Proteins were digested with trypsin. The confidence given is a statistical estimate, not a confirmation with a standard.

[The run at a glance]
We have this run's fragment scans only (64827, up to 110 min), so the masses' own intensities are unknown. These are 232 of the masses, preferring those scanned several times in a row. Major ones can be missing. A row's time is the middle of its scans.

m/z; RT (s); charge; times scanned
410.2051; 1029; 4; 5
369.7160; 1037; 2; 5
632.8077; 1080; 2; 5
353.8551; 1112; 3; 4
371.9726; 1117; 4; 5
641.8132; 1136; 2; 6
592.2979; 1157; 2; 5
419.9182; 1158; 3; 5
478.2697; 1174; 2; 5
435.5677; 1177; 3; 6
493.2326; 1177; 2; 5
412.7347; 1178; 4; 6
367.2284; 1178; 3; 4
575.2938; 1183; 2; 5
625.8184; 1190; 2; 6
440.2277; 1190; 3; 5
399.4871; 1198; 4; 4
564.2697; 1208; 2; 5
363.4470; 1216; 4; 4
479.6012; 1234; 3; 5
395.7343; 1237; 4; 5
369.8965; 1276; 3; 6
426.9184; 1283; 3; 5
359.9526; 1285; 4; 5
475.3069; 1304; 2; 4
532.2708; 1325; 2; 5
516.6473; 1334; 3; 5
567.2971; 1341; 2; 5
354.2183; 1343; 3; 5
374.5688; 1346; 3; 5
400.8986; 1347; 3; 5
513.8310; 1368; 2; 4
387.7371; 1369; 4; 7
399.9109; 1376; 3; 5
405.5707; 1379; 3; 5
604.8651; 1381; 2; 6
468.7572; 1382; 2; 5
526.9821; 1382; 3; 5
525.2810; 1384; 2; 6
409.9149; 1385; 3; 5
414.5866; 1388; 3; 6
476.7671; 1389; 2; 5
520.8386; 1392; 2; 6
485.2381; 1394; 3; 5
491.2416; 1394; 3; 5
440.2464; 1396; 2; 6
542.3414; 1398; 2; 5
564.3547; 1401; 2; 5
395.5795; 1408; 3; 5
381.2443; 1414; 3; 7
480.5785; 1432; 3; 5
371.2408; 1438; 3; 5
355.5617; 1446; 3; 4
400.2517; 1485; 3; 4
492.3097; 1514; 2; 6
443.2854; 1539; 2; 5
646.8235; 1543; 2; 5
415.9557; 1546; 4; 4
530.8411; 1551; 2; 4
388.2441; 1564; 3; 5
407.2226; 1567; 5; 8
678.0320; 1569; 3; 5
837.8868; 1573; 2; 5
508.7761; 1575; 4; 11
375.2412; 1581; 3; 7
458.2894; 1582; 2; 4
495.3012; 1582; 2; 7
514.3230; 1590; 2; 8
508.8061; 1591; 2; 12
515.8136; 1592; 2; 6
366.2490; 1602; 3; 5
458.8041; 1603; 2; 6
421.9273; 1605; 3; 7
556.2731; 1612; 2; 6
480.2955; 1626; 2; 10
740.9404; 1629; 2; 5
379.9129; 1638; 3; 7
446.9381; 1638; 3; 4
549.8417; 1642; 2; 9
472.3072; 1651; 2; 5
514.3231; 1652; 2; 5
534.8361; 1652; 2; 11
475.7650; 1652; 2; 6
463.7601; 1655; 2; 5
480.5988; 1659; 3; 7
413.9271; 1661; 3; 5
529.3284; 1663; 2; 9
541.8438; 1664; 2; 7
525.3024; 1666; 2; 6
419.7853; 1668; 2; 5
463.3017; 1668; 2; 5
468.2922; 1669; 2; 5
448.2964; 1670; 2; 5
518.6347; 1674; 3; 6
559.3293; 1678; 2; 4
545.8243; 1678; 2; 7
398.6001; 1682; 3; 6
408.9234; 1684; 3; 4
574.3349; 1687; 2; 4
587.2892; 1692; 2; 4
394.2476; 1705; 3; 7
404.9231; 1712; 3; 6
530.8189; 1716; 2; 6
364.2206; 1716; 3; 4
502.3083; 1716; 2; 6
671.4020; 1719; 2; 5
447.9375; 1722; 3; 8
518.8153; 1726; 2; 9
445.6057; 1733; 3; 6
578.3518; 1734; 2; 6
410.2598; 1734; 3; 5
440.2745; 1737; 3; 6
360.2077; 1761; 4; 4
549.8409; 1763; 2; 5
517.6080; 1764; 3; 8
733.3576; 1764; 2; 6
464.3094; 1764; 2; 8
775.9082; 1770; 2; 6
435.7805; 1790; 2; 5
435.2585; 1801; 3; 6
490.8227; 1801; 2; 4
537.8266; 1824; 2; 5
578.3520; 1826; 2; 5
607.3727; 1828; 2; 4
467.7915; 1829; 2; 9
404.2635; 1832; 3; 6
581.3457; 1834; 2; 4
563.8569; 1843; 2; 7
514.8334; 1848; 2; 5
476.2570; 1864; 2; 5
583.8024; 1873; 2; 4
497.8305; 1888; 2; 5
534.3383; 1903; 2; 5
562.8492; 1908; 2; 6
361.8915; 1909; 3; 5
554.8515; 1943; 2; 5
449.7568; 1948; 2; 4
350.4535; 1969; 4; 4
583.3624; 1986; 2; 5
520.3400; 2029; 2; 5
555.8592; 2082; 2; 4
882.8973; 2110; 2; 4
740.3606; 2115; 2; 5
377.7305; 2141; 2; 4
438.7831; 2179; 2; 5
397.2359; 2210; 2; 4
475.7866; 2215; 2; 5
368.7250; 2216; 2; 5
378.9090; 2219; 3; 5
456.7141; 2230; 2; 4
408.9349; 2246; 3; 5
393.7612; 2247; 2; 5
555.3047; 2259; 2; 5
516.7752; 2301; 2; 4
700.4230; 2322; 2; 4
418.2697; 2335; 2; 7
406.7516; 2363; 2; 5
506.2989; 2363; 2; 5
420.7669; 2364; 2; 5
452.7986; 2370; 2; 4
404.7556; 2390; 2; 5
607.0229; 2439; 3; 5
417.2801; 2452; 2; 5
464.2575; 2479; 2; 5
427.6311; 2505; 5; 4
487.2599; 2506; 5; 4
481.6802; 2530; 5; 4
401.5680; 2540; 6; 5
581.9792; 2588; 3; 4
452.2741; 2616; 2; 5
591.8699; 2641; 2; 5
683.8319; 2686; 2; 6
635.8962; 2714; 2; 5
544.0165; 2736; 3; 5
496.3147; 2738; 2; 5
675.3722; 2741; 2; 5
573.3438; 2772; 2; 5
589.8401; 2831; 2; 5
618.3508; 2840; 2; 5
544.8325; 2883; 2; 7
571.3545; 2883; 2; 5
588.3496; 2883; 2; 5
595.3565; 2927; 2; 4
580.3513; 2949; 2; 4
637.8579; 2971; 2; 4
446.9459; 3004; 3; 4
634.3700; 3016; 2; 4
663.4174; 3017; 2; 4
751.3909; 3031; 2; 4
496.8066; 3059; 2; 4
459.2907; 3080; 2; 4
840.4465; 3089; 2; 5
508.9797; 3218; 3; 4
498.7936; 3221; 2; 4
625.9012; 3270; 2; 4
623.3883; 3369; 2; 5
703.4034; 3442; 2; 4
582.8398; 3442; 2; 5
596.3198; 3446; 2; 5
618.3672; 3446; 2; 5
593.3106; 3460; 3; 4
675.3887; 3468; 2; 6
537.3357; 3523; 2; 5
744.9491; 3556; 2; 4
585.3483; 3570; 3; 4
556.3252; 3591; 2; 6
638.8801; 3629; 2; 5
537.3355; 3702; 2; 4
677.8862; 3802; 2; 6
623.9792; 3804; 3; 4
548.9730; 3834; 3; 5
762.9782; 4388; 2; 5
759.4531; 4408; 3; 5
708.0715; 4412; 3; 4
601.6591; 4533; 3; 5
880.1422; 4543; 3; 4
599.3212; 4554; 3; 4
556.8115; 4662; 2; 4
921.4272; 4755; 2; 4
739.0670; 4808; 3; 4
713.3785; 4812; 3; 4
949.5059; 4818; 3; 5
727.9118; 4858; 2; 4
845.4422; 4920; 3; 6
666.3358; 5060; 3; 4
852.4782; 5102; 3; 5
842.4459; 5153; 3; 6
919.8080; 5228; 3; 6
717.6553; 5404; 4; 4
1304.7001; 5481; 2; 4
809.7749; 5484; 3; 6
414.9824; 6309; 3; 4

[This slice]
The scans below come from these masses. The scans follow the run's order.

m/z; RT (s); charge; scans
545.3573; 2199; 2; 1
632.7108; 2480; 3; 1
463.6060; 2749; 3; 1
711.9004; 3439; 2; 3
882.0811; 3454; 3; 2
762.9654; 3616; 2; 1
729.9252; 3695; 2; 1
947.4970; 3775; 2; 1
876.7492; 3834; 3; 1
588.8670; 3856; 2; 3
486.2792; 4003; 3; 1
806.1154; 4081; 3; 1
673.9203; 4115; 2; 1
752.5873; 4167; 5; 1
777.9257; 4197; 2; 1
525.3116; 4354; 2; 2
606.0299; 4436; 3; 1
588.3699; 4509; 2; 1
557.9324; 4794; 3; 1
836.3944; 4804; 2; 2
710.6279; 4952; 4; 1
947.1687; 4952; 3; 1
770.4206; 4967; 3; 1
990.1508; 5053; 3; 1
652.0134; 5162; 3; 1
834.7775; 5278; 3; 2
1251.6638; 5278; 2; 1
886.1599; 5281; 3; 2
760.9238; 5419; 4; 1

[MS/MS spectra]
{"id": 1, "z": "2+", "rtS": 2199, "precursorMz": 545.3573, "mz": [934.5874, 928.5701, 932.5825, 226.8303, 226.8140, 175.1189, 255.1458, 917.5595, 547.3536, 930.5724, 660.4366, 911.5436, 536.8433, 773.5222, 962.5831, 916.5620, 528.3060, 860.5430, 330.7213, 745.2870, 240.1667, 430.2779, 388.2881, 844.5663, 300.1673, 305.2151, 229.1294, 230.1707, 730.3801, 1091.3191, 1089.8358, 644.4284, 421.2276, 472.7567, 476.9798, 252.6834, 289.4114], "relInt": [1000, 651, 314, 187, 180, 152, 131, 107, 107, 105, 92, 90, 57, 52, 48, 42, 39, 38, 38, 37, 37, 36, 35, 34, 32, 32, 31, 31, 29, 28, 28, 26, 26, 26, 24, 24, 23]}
Interpretation: NK[+304.2071]LLAAR (good)
Matched peaks: y1 (175.1189); y4 (430.2779); b2 (547.3536); b3 (660.4366); b4 (773.5222); b5 (844.5663); y2-NH3 (229.1294); y3-NH3 (300.1673); precursor-NH3 2+ (536.8433); cleaved tag (305.2151)

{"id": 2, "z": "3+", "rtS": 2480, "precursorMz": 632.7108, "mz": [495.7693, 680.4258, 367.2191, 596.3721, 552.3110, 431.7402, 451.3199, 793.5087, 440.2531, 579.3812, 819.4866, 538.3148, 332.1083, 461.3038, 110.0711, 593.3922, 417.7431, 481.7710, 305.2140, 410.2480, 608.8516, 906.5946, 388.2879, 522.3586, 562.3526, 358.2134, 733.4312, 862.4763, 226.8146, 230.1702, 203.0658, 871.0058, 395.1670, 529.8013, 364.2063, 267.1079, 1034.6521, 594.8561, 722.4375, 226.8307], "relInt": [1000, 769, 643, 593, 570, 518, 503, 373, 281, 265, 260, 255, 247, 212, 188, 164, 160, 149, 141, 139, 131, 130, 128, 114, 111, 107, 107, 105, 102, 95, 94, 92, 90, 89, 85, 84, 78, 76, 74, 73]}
Interpretation: not identified

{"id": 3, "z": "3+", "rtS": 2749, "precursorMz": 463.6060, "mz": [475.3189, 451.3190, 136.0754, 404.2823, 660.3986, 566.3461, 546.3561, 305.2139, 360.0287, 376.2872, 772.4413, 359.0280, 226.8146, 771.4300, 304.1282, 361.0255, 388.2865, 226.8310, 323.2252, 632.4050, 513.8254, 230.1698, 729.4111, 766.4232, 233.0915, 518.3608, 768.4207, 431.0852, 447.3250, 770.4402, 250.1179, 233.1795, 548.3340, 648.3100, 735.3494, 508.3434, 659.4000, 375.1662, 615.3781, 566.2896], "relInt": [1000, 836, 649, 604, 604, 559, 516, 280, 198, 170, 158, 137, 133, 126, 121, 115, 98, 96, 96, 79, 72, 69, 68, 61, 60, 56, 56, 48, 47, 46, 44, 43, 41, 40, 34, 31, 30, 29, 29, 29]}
Interpretation: [+304.2071]-VAANYDK[+304.2071] (firm)
Matched peaks: y1 (451.3190); y2 (566.3461); y3 (729.4111); b1 (404.2823); b2 (475.3189); b3 (546.3561); b4 (660.3986); y2-H2O (548.3340); a1 (376.2872); a2 (447.3250); a3 (518.3608); a4 (632.4050); immonium Y (136.0754); cleaved tag (305.2139)

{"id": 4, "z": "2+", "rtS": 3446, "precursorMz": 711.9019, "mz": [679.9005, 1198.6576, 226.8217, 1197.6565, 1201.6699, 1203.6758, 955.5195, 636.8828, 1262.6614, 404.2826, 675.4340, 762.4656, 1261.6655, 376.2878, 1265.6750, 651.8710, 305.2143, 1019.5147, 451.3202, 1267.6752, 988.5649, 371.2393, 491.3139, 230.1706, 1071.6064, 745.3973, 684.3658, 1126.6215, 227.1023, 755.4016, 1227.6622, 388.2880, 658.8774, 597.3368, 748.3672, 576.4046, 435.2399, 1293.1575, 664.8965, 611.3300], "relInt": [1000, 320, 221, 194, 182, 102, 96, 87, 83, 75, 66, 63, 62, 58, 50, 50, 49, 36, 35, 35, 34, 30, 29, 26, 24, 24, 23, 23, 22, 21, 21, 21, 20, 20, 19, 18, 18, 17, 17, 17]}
Interpretation: [+304.2071]-VSLASPEM[+15.9949]IR (good)
Matched peaks: y3 (435.2399); y6 (748.3672); y9 (1019.5147); b1 (404.2826); b2 (491.3139); b4 (675.4340); b5 (762.4656); b7 (988.5649); y3-CH4SO (371.2393); y5-CH4SO (597.3368); y6-CH4SO (684.3658); y7-CH4SO (755.4016); y9-CH4SO (955.5195); b8-CH4SO (1071.6064); a1 (376.2878); a3 (576.4046); precursor-CH4SO 2+ (679.9005); cleaved tag (305.2143)

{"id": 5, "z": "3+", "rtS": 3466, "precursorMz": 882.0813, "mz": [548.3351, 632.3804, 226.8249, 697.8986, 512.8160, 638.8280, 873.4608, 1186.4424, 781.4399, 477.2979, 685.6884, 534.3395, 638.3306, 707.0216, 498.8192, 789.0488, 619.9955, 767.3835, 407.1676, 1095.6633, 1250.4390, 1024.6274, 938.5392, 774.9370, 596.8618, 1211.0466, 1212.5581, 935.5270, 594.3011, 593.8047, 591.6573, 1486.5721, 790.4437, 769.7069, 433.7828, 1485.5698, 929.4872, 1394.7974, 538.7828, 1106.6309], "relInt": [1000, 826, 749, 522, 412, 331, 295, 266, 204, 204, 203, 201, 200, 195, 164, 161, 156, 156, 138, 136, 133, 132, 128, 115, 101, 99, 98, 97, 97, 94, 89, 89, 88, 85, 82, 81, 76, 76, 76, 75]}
Interpretation: [+304.2071]-K[+304.2071]ESAAPAMPGHDGMGGMGGM[+15.9949]M (speculative) / [+304.2071]-K[+304.2071]ESAAPAMPGHDGMGGM[+15.9949]GGMM (speculative) / [+304.2071]-K[+304.2071]ESAAPAMPGHDGM[+15.9949]GGMGGMM (speculative) / [+304.2071]-K[+304.2071]ESAAPAMPGHDGMGGMGGMM[+15.9949] (speculative)
Matched peaks (first sequence): y13 (1250.4390); b2 2+ (433.7828); b3 2+ (477.2979); b4 (1024.6274); b4 2+ (512.8160); b5 (1095.6633); b5 2+ (548.3351); b6 2+ (596.8618); b7 2+ (632.3804); b8 (1394.7974); b8 2+ (697.8986); b10 2+ (774.9370); b13 2+ (929.4872); y13-CH4SO (1186.4424); y16-CH4SO (1485.5698); int(PGHD) (407.1676); y16-CH4SO 13C (1486.5721)

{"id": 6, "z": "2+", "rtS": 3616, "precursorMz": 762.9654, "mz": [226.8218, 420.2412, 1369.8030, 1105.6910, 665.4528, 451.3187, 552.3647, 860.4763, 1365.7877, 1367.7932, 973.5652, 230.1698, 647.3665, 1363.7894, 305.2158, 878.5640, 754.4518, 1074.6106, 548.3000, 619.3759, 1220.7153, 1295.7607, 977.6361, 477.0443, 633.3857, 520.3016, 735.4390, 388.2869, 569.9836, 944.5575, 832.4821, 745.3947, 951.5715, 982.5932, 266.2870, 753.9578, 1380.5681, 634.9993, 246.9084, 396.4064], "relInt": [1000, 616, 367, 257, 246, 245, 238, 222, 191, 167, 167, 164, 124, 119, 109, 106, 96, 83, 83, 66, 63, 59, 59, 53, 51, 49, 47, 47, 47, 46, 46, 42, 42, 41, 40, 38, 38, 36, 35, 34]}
Interpretation: [+304.2071]-DQQLALTK[+304.2071] (firm)
Matched peaks: y1 (451.3187); y2 (552.3647); y3 (665.4528); y6 (977.6361); y7 (1105.6910); b1 (420.2412); b2 (548.3000); b5 (860.4763); b6 (973.5652); b7 (1074.6106); a2 (520.3016); a5 (832.4821); precursor-H2O 2+ (753.9578); precursor-NH3 2+ (754.4518); cleaved tag (305.2158)

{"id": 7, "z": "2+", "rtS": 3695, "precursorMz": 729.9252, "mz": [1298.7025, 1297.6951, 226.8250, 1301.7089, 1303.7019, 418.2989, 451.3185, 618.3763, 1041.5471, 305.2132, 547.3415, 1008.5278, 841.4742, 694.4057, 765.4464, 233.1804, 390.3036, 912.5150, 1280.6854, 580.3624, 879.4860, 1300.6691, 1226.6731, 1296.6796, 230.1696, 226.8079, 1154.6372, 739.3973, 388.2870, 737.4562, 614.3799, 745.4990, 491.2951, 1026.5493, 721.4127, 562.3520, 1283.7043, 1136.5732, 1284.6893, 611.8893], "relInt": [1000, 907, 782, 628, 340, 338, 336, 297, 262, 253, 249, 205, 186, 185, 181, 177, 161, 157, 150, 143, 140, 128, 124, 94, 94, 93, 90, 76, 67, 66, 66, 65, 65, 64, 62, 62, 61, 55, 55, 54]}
Interpretation: [+304.2071]-IEAFNEK[+304.2071] (firm)
Matched peaks: y1 (451.3185); y2 (580.3624); y3 (694.4057); y4 (841.4742); y5 (912.5150); y6 (1041.5471); b1 (418.2989); b2 (547.3415); b3 (618.3763); b4 (765.4464); b5 (879.4860); b6 (1008.5278); y2-H2O (562.3520); a1 (390.3036); a4 (737.4562); precursor-NH3 2+ (721.4127); cleaved tag (305.2132)

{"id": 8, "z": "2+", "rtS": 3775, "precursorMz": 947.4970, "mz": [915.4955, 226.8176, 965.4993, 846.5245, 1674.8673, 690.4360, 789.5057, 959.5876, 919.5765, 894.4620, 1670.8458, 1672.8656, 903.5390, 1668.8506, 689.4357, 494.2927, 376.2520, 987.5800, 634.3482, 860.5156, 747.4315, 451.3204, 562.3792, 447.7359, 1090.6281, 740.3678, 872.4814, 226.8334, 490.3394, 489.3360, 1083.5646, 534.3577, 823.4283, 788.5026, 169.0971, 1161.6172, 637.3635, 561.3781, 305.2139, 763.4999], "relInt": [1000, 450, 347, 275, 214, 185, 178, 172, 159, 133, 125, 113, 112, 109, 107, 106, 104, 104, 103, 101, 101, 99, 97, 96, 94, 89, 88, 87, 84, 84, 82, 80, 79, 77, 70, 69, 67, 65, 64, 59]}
Interpretation: [+304.2071]-GSANILVMPNM[+15.9949]EAAR (good) / [+304.2071]-GSANILVM[+15.9949]PNMEAAR (speculative)
Matched peaks (first sequence): b4 (634.3482); b5 (747.4315); b6 (860.5156); b7 (959.5876); b8 (1090.6281); y7-CH4SO (740.3678); y10-CH4SO (1083.5646); precursor-CH4SO 2+ (915.4955); cleaved tag (305.2139)
Probable co-eluting peptide: [+304.2071]-FGQGEAAPVVAPAPAPAPEVQTK[+304.2071] (3+), giving y1 (451.3204); b3 (637.3635); b5 (823.4283); b6 (894.4620); b7 (965.4993); b9 (1161.6172)

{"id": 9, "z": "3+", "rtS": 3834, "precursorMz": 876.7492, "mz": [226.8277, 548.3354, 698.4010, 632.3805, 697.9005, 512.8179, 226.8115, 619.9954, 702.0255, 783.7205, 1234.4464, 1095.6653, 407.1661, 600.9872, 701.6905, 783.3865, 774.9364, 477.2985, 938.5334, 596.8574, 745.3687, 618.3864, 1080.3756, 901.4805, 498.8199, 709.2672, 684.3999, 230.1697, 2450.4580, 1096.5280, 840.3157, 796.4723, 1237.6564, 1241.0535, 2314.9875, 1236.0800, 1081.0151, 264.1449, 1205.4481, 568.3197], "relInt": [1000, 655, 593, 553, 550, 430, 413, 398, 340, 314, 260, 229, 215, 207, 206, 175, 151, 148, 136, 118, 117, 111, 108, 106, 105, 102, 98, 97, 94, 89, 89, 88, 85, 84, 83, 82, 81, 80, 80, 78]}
Interpretation: [+304.2071]-K[+304.2071]ESAAPAMPGHDGMGGMGGMM (good)
Matched peaks: y11 (1080.3756); y13 (1234.4464); b3 2+ (477.2985); b4 2+ (512.8179); b5 (1095.6653); b5 2+ (548.3354); b6 2+ (596.8574); b7 2+ (632.3805); b8 2+ (697.9005); b10 2+ (774.9364); int(PGHD) (407.1661); b8 2+ 13C (698.4010)

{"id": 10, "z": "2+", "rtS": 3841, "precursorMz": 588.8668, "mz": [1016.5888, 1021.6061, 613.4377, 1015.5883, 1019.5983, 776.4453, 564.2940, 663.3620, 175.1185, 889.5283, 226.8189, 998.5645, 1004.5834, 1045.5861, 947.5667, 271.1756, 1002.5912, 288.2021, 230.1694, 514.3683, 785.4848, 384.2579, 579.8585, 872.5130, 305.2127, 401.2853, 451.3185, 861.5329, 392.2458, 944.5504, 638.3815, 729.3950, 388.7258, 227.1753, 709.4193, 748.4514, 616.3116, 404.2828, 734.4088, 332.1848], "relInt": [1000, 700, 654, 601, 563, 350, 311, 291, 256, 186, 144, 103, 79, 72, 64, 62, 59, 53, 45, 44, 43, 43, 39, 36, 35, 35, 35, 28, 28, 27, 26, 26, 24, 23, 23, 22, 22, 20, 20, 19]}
Interpretation: [+304.2071]-SGDVLLIR (firm)
Matched peaks: y1 (175.1185); y2 (288.2021); y3 (401.2853); y4 (514.3683); y5 (613.4377); y7 (785.4848); b1 (392.2458); b3 (564.2940); b4 (663.3620); b5 (776.4453); b6 (889.5283); y2-NH3 (271.1756); y3-NH3 (384.2579); a5 (748.4514); a6 (861.5329); precursor-H2O 2+ (579.8585); cleaved tag (305.2127)

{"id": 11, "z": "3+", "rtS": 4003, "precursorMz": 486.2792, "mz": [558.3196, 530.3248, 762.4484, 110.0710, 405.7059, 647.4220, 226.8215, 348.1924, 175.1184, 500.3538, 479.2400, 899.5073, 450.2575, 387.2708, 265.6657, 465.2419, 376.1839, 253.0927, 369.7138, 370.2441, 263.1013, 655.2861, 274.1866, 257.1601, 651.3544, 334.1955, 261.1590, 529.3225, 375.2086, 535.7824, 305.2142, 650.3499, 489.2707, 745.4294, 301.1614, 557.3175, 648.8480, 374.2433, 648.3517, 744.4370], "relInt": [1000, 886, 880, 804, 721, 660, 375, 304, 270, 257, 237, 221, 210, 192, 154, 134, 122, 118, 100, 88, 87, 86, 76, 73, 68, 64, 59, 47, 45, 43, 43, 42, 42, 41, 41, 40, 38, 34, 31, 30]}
Interpretation: [+304.2071]-N[-17.0265]GVHDFILVR (fair)
Matched peaks: y1 (175.1184); y2 (274.1866); y3 (387.2708); y4 (500.3538); y5 (647.4220); y6 (762.4484); y7 (899.5073); y7 2+ (450.2575); b3 (558.3196); b4 2+ (348.1924); b5 2+ (405.7059); b6 2+ (479.2400); b7 2+ (535.7824); y2-NH3 (257.1601); y3-NH3 (370.2441); y6-H2O (744.4370); y6-NH3 (745.4294); a3 (530.3248); int(HD) (253.0927); int(FI) (261.1590); int(DF) (263.1013); int(FIL) (374.2433); int(DFI) (376.1839); int(DFIL) (489.2707); immonium H (110.0710); cleaved tag (305.2142)

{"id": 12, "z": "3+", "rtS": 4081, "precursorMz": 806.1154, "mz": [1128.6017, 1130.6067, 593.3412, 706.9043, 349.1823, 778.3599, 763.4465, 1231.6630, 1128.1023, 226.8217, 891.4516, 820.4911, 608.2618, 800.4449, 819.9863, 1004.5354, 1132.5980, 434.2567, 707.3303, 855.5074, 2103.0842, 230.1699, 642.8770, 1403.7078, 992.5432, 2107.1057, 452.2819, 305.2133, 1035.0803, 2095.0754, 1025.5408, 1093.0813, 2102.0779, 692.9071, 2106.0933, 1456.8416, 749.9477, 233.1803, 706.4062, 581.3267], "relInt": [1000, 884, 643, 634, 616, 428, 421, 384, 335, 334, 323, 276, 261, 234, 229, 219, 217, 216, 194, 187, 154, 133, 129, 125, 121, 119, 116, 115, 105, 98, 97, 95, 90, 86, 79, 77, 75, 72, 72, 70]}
Interpretation: [+304.2071]-EFK[+304.2071]GDVQLIAVSGDSSR (firm)
Matched peaks: y3 (349.1823); y6 (608.2618); y7 (707.3303); y9 (891.4516); y10 (1004.5354); y11 (1132.5980); y12 (1231.6630); y14 (1403.7078); b1 (434.2567); b2 (581.3267); b5 2+ (593.3412); b6 2+ (642.8770); b7 2+ (706.9043); b8 2+ (763.4465); b9 2+ (819.9863); b10 2+ (855.5074); precursor-NH3 3+ (800.4449); cleaved tag (305.2133); b9 2+ 13C (820.4911)

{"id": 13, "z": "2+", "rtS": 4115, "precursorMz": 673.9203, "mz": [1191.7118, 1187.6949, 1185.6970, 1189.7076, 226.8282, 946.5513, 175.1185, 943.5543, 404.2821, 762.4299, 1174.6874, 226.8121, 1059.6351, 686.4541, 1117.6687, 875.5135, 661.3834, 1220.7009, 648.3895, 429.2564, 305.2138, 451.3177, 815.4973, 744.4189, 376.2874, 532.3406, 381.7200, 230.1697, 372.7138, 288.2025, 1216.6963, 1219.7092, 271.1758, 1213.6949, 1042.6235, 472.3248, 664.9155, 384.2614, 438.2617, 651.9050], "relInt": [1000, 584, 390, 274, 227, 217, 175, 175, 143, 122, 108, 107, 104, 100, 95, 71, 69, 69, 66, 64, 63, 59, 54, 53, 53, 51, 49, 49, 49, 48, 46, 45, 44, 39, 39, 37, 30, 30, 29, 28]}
Interpretation: [+304.2071]-VQETIAIIR (firm)
Matched peaks: y1 (175.1185); y2 (288.2025); y4 (472.3248); y6 (686.4541); y7 (815.4973); y8 (943.5543); b1 (404.2821); b2 (532.3406); b3 (661.3834); b4 (762.4299); b5 (875.5135); b6 (946.5513); b7 (1059.6351); y2-NH3 (271.1758); y3-NH3 (384.2614); b4-H2O (744.4189); a1 (376.2874); precursor-H2O 2+ (664.9155); cleaved tag (305.2138)

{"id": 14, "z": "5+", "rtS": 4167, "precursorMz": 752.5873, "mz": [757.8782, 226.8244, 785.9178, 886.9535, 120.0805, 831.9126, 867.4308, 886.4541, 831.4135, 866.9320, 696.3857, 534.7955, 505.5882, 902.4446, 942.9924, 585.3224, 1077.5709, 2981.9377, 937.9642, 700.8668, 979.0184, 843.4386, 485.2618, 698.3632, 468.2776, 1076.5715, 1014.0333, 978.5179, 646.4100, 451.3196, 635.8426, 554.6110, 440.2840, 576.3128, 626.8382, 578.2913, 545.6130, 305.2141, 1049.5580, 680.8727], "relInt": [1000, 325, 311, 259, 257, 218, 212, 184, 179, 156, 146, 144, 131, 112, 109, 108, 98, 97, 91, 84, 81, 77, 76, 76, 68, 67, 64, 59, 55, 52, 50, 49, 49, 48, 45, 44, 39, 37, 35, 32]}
Interpretation: [+304.2071]-RHDGQAVTTEDFAAAISNPNNK[+304.2071]DFTQFR (good)
Matched peaks: y5 (698.3632); y10 2+ (785.9178); y12 2+ (886.4541); y13 2+ (942.9924); y14 2+ (978.5179); y15 2+ (1014.0333); y16 2+ (1049.5580); b6 2+ (485.2618); b7 2+ (534.7955); b8 2+ (585.3224); b9 2+ (635.8426); b11 2+ (757.8782); b11 3+ (505.5882); b12 2+ (831.4135); b12 3+ (554.6110); b13 2+ (866.9320); b13 3+ (578.2913); b14 2+ (902.4446); b15 2+ (937.9642); b8-H2O 2+ (576.3128); b9-H2O 2+ (626.8382); immonium F (120.0805); cleaved tag (305.2141); b12 2+ 13C (831.9126); b13 2+ 13C (867.4308); y12 2+ 13C (886.9535); y14 2+ 13C (979.0184)

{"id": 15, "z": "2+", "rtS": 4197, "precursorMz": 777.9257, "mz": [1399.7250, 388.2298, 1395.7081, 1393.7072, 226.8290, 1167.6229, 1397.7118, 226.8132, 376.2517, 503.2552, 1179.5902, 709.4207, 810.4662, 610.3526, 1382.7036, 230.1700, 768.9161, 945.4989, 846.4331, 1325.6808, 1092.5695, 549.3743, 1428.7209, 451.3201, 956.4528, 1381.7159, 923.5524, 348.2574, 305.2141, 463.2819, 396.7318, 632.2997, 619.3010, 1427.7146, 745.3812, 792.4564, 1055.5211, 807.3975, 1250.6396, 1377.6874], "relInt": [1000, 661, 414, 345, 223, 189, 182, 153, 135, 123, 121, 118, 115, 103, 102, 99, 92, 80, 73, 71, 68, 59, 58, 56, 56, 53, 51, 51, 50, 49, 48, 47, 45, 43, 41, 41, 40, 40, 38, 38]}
Interpretation: [+304.2071]-ASFVTLQ[+0.9840]DVGGR (firm)
Matched peaks: y4 (388.2298); y5 (503.2552); y6 (632.2997); y7 (745.3812); y8 (846.4331); y9 (945.4989); y10 (1092.5695); y11 (1179.5902); b1 (376.2517); b2 (463.2819); b3 (610.3526); b4 (709.4207); b5 (810.4662); b6 (923.5524); b8 (1167.6229); b5-H2O (792.4564); a1 (348.2574); precursor-H2O 2+ (768.9161); cleaved tag (305.2141)

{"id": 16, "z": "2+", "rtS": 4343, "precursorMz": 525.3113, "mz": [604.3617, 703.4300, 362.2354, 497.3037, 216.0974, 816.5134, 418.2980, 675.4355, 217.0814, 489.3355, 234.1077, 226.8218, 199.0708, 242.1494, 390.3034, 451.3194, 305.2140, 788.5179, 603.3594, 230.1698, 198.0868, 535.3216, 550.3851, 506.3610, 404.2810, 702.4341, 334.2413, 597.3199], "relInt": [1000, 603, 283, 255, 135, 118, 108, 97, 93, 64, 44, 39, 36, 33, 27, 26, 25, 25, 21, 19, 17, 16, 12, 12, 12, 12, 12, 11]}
Interpretation: [+304.2071]-LADVLQS (firm)
Matched peaks: y2 (234.1077); b1 (418.2980); b2 (489.3355); b3 (604.3617); b4 (703.4300); b5 (816.5134); y2-H2O (216.0974); y2-NH3 (217.0814); a1 (390.3034); a4 (675.4355); a5 (788.5179); int(LQ) (242.1494); cleaved tag (305.2140)

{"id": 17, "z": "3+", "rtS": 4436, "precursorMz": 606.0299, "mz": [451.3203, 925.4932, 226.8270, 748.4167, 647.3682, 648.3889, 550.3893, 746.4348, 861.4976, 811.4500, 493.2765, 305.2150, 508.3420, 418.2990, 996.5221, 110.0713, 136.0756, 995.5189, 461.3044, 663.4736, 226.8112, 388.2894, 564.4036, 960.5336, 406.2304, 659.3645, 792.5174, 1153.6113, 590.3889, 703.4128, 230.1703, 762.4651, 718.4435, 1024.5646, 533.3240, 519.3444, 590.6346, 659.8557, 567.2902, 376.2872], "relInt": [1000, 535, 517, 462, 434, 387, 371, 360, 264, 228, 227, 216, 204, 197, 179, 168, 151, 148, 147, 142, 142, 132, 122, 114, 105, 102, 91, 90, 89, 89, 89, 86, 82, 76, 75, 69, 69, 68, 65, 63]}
Interpretation: [+304.2071]-ITEYNVELVK[+304.2071] (firm)
Matched peaks: y1 (451.3203); y2 (550.3893); y3 (663.4736); y4 (792.5174); b1 (418.2990); b2 (519.3444); b3 (648.3889); b4 (811.4500); b5 (925.4932); b6 (1024.5646); b7 (1153.6113); immonium Y (136.0756); cleaved tag (305.2150)

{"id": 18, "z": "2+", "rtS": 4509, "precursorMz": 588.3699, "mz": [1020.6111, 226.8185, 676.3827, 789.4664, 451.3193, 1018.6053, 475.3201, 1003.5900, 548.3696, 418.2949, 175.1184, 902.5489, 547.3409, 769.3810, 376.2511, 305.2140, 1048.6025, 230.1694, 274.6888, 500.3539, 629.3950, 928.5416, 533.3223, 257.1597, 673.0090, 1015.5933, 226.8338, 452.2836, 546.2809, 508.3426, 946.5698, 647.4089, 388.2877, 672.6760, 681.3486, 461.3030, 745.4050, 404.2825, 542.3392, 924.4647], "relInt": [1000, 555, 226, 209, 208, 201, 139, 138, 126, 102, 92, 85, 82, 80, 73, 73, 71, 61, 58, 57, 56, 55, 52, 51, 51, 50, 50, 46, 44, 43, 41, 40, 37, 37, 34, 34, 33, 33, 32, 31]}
Interpretation: [+304.2071]-LEELIVR (firm)
Matched peaks: y1 (175.1184); y4 (500.3539); y5 (629.3950); b1 (418.2949); b2 (547.3409); b3 (676.3827); b4 (789.4664); b5 (902.5489); y2-NH3 (257.1597); cleaved tag (305.2140)

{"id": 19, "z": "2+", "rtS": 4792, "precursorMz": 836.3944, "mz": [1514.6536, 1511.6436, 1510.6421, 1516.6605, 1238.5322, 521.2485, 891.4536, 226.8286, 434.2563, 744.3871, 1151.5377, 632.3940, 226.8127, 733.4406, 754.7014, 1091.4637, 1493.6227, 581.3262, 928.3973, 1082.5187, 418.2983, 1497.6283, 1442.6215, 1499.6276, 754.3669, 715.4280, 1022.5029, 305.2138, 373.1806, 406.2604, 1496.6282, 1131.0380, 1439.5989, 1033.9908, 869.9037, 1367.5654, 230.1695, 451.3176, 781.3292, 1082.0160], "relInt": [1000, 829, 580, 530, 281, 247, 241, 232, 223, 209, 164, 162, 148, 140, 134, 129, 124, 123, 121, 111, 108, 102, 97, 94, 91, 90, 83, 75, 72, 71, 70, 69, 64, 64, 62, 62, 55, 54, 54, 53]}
Interpretation: [+304.2071]-EFYFMEMNTR (firm)
Matched peaks: y4 (521.2485); y6 (781.3292); y7 (928.3973); y8 (1091.4637); y9 (1238.5322); b1 (434.2563); b2 (581.3262); b3 (744.3871); b4 (891.4536); b5 (1022.5029); b6 (1151.5377); y3-NH3 (373.1806); a1 (406.2604); cleaved tag (305.2138)

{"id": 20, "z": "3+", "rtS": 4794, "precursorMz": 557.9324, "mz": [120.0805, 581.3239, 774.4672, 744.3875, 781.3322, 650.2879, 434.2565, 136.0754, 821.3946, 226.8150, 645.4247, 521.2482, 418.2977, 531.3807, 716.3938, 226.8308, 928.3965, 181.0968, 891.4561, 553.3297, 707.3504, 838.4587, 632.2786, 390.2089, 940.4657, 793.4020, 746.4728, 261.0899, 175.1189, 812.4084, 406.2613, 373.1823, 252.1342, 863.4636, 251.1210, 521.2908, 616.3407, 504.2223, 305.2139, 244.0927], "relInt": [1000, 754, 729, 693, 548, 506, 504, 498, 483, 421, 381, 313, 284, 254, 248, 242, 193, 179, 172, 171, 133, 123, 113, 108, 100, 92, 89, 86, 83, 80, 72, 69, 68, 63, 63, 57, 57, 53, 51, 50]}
Same neutral mass as scan 19, at another charge and at about the same time. Recurring here: that scan's b1, b2, b3, b4, y4, y6 and y7.
Interpretation: [+304.2071]-EFYFMEMNTR (firm)
Matched peaks: y1 (175.1189); y3 (390.2089); y4 (521.2482); y5 (650.2879); y6 (781.3322); y7 (928.3965); b1 (434.2565); b2 (581.3239); b3 (744.3875); b4 (891.4561); y3-NH3 (373.1823); y4-NH3 (504.2223); y5-H2O (632.2786); a1 (406.2613); a2 (553.3297); a3 (716.3938); a4 (863.4636); int(ME) (261.0899); immonium F (120.0805); immonium Y (136.0754); cleaved tag (305.2139)

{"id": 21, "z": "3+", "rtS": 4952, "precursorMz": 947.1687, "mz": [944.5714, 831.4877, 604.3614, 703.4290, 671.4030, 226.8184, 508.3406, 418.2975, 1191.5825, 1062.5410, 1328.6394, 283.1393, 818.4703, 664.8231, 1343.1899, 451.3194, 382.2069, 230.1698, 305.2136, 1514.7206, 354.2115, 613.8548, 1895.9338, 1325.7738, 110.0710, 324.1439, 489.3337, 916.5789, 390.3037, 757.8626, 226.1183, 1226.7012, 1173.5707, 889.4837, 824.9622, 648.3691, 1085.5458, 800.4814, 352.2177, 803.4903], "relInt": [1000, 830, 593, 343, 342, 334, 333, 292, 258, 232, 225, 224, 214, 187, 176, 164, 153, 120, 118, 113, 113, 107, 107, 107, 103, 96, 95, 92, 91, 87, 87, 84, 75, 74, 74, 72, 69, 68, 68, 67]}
Interpretation: [+304.2071]-IADVQLPQGVWHEDEFYGK[+304.2071] (firm)
Matched peaks: y1 (451.3194); y2 (508.3406); y3 (671.4030); y4 (818.4703); y6 (1062.5410); y7 (1191.5825); y8 (1328.6394); y8 2+ (664.8231); y9 (1514.7206); y9 2+ (757.8626); y13 (1895.9338); b1 (418.2975); b2 (489.3337); b3 (604.3614); b4 (703.4290); b5 (831.4877); b6 (944.5714); b9 (1226.7012); b10 (1325.7738); b12 2+ (824.9622); b13 2+ (889.4837); y7-H2O (1173.5707); a1 (390.3037); a5 (803.4903); a6 (916.5789); int(PQ) (226.1183); int(PQG) (283.1393); int(WH) (324.1439); int(PQGV) (382.2069); immonium H (110.0710); cleaved tag (305.2136)

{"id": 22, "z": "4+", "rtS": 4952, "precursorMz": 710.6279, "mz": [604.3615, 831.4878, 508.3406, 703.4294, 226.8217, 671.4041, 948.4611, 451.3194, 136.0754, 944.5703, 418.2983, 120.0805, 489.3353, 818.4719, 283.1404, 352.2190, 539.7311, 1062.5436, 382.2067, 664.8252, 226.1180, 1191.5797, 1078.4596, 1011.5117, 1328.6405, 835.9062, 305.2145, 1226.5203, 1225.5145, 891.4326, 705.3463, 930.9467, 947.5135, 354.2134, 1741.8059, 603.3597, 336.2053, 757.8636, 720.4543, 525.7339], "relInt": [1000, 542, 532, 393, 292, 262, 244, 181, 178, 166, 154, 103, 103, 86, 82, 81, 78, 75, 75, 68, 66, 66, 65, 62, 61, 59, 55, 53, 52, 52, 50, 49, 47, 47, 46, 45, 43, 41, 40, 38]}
The same neutral mass as scan 21, in a different charge state and at about the same time. The peaks in common include that scan's y2, y3, y4, y6, y7, y8, y8 2+ and y9 2+.
Interpretation: [+304.2071]-IADVQLPQGVWHEDEFYGK[+304.2071] (firm)
Matched peaks: y1 (451.3194); y2 (508.3406); y3 (671.4041); y3 2+ (336.2053); y4 (818.4719); y5 (947.5135); y6 (1062.5436); y7 (1191.5797); y8 (1328.6405); y8 2+ (664.8252); y9 2+ (757.8636); y11 2+ (835.9062); y13 2+ (948.4611); b1 (418.2983); b2 (489.3353); b3 (604.3615); b4 (703.4294); b5 (831.4878); b6 (944.5703); b15 2+ (1011.5117); y12-NH3 2+ (891.4326); int(PQ) (226.1180); int(PQG) (283.1404); int(PQGV) (382.2067); int(PQGVWH) (705.3463); immonium F (120.0805); immonium Y (136.0754); cleaved tag (305.2145)

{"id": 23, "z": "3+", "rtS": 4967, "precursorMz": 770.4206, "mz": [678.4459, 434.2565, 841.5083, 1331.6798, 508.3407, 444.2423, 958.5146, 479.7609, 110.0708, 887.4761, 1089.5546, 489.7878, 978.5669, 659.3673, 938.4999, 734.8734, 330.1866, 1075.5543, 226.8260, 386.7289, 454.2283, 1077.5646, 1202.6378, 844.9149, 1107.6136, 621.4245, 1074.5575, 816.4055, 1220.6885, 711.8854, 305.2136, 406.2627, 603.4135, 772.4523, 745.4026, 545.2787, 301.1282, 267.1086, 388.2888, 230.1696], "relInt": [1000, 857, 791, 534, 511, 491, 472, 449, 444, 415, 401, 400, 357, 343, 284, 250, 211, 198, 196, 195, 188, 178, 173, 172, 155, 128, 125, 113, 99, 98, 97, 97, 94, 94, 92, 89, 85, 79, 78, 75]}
Interpretation: [+304.2071]-EPQLDAMLEHYGIK[+304.2071]G (firm)
Matched peaks: y2 (508.3407); y3 (621.4245); y4 (678.4459); y5 (841.5083); y6 (978.5669); y6 2+ (489.7878); y7 (1107.6136); y8 (1220.6885); y10 2+ (711.8854); y14 2+ (938.4999); b1 (434.2565); b3 (659.3673); b4 (772.4523); b5 (887.4761); b6 (958.5146); b7 (1089.5546); b8 (1202.6378); b9 (1331.6798); b10 2+ (734.8734); b11 2+ (816.4055); b12 2+ (844.9149); y3-H2O (603.4135); a1 (406.2627); int(EH) (267.1086); int(HY) (301.1282); int(PQLD) (454.2283); immonium H (110.0708); cleaved tag (305.2136)

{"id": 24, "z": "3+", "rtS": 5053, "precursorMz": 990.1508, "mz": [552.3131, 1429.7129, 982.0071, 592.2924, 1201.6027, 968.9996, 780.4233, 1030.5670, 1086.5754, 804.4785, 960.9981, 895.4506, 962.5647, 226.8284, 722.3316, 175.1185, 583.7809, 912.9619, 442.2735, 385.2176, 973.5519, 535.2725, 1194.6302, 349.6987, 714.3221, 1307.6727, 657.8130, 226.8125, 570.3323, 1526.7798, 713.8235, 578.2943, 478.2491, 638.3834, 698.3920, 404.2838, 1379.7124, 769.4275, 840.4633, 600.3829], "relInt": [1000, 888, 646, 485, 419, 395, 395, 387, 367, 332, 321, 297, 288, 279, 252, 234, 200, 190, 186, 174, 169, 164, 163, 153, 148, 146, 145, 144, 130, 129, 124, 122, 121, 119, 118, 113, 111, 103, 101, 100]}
Interpretation: [+304.2071]-HQQAADNNMEFANYGPFELLQAR (firm)
Matched peaks: y1 (175.1185); y5 (600.3829); y8 (973.5519); y9 (1030.5670); y11 (1307.6727); b1 (442.2735); b2 (570.3323); b3 (698.3920); b3 2+ (349.6987); b4 (769.4275); b4 2+ (385.2176); b5 (840.4633); b6 2+ (478.2491); b7 2+ (535.2725); b8 2+ (592.2924); b9 2+ (657.8130); b10 2+ (722.3316); b8-NH3 2+ (583.7809); b10-NH3 2+ (713.8235); b10-NH3 2+ 13C (714.3221)

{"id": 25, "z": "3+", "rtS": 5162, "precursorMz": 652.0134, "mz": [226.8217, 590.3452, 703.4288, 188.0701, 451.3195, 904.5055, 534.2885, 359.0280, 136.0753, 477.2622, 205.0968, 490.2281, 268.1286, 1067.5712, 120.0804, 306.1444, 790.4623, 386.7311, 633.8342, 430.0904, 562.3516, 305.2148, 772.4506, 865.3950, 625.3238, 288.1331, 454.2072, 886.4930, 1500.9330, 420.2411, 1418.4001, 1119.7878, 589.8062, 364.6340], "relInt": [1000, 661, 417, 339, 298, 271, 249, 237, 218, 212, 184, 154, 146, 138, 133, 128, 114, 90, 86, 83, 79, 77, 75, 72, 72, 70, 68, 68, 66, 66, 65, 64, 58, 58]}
Interpretation: [+304.2071]-DGIISNYQAVVPSTW (firm)
Matched peaks: y1 (205.0968); y2 (306.1444); y4 (490.2281); b1 (420.2411); b2 (477.2622); b3 (590.3452); b4 (703.4288); b5 (790.4623); b6 (904.5055); b7 (1067.5712); y2-H2O (288.1331); b5-H2O (772.4506); b6-H2O (886.4930); a3 (562.3516); immonium Y (136.0753); cleaved tag (305.2148)

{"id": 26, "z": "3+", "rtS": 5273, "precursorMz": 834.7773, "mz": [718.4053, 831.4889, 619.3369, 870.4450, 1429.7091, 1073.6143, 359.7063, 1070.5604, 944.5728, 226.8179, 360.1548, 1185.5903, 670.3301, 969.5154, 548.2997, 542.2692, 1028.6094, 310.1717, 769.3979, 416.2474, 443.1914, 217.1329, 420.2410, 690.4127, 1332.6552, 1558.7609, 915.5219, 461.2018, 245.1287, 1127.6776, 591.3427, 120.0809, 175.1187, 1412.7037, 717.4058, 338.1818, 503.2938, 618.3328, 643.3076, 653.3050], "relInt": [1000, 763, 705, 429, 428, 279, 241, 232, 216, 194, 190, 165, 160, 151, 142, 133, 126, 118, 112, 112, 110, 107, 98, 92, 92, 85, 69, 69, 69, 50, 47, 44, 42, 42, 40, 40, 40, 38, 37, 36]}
Interpretation: [+304.2071]-DQAVLIEPFDTVTVQGFYR (firm)
Matched peaks: y1 (175.1187); y2 (338.1818); y4 (542.2692); y5 (670.3301); y6 (769.3979); y7 (870.4450); y8 (969.5154); y9 (1070.5604); y10 (1185.5903); y11 (1332.6552); y12 (1429.7091); y13 (1558.7609); b1 (420.2410); b2 (548.2997); b3 (619.3369); b4 (718.4053); b5 (831.4889); b6 (944.5728); b7 (1073.6143); y5-NH3 (653.3050); a3 (591.3427); a4 (690.4127); int(PF-CO) (217.1329); int(PF) (245.1287); int(PFD) (360.1548); int(PFDT) (461.2018); immonium F (120.0809)

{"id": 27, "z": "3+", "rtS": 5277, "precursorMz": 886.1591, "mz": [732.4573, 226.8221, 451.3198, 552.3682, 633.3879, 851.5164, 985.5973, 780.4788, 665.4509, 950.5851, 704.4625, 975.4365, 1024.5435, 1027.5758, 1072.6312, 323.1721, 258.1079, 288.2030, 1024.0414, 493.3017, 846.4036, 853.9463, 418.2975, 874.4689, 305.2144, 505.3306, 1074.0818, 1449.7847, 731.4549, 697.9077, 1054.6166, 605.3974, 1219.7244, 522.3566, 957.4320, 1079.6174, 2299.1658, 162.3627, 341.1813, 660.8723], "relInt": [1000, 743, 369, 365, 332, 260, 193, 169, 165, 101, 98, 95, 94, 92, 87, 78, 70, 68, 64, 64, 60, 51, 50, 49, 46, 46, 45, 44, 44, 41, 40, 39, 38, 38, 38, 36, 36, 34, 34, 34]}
Interpretation: [+304.2071]-LSQVPGVSFTEQEVADLTK[+304.2071] (firm)
Matched peaks: y1 (451.3198); y2 (552.3682); y3 (665.4509); y4 (780.4788); y5 (851.5164); y6 (950.5851); y7 (1079.6174); b1 (418.2975); b2 (505.3306); b3 (633.3879); b4 (732.4573); b7 (985.5973); b8 (1072.6312); b11 (1449.7847); b8-H2O (1054.6166); a3 (605.3974); a4 (704.4625); int(EQ) (258.1079); int(PGVS) (341.1813); cleaved tag (305.2144)

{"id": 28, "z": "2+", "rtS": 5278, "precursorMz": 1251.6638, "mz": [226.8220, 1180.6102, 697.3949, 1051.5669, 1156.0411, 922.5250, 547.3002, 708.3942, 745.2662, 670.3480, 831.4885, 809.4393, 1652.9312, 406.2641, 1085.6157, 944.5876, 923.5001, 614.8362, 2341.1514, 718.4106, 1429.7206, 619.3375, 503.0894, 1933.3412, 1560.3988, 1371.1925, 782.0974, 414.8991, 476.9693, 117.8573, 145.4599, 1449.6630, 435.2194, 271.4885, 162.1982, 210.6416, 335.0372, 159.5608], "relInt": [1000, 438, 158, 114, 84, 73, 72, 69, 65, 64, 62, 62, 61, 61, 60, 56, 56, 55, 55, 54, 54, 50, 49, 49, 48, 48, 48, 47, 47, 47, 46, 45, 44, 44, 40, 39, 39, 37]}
The same neutral mass as scan 26, at another charge and at about the same time. Shared peaks include scan 26's b3, b4, b5, b6 and y12.
Interpretation: [+304.2071]-DQAVLIEPFDTVTVQGFYR (good)
Matched peaks: y5 (670.3480); y12 (1429.7206); b3 (619.3375); b4 (718.4106); b5 (831.4885); b6 (944.5876)

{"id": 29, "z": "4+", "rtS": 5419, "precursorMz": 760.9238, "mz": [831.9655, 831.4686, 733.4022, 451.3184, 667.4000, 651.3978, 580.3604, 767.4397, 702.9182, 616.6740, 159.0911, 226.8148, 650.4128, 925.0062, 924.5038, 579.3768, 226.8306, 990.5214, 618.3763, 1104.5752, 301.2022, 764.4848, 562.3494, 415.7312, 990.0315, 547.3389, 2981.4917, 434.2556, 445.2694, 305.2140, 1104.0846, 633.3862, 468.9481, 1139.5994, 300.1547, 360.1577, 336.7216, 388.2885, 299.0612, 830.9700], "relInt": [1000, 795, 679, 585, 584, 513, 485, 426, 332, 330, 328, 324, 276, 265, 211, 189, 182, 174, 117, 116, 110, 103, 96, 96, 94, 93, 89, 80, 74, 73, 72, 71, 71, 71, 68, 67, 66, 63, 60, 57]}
Interpretation: [+304.2071]-EIADPAK[+304.2071]AEQWMLDALAQK[+304.2071] (fair) / [+304.2071]-EIADPAK[+304.2071]AEQWMIDALAQK[+304.2071] (speculative)
Matched peaks (first sequence): y1 (451.3184); y2 (579.3768); y3 (650.4128); b1 (434.2556); b2 (547.3389); b3 (618.3763); b4 (733.4022); b7 2+ (667.4000); b8 2+ (702.9182); b9 2+ (767.4397); b10 2+ (831.4686); b11 2+ (924.5038); b12 2+ (990.0315); b14 2+ (1104.0846); b15 2+ (1139.5994); y2-NH3 (562.3494); y3-NH3 (633.3862); int(IAD) (300.1547); int(MLD) (360.1577); immonium W (159.0911); cleaved tag (305.2140); b10 2+ 13C (831.9655); b11 2+ 13C (925.0062)

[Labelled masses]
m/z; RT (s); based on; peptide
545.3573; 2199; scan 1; NK[+304.2071]LLAAR
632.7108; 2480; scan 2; not assigned
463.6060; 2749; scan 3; [+304.2071]-VAANYDK[+304.2071]
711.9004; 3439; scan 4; [+304.2071]-VSLASPEM[+15.9949]IR
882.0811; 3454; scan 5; [+304.2071]-K[+304.2071]ESAAPAMPGHDGMGGMGGM[+15.9949]M (site uncertain)
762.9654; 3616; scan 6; [+304.2071]-DQQLALTK[+304.2071]
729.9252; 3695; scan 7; [+304.2071]-IEAFNEK[+304.2071]
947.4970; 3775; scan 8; [+304.2071]-GSANILVMPNM[+15.9949]EAAR (site uncertain)
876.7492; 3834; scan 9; [+304.2071]-K[+304.2071]ESAAPAMPGHDGMGGMGGMM
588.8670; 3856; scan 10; [+304.2071]-SGDVLLIR
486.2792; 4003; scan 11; [+304.2071]-N[-17.0265]GVHDFILVR (uncertain)
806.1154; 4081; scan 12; [+304.2071]-EFK[+304.2071]GDVQLIAVSGDSSR
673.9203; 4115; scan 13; [+304.2071]-VQETIAIIR
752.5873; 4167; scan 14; [+304.2071]-RHDGQAVTTEDFAAAISNPNNK[+304.2071]DFTQFR
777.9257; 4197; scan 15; [+304.2071]-ASFVTLQ[+0.9840]DVGGR
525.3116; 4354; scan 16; [+304.2071]-LADVLQS
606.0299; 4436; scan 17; [+304.2071]-ITEYNVELVK[+304.2071]
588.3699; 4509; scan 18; [+304.2071]-LEELIVR
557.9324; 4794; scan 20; [+304.2071]-EFYFMEMNTR
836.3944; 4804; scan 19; [+304.2071]-EFYFMEMNTR
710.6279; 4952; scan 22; [+304.2071]-IADVQLPQGVWHEDEFYGK[+304.2071]
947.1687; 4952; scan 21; [+304.2071]-IADVQLPQGVWHEDEFYGK[+304.2071]
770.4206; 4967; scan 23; [+304.2071]-EPQLDAMLEHYGIK[+304.2071]G
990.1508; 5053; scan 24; [+304.2071]-HQQAADNNMEFANYGPFELLQAR
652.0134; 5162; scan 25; [+304.2071]-DGIISNYQAVVPSTW
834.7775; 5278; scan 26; [+304.2071]-DQAVLIEPFDTVTVQGFYR
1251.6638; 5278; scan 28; [+304.2071]-DQAVLIEPFDTVTVQGFYR
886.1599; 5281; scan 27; [+304.2071]-LSQVPGVSFTEQEVADLTK[+304.2071]
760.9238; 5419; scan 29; [+304.2071]-EIADPAK[+304.2071]AEQWMLDALAQK[+304.2071] (I or L uncertain)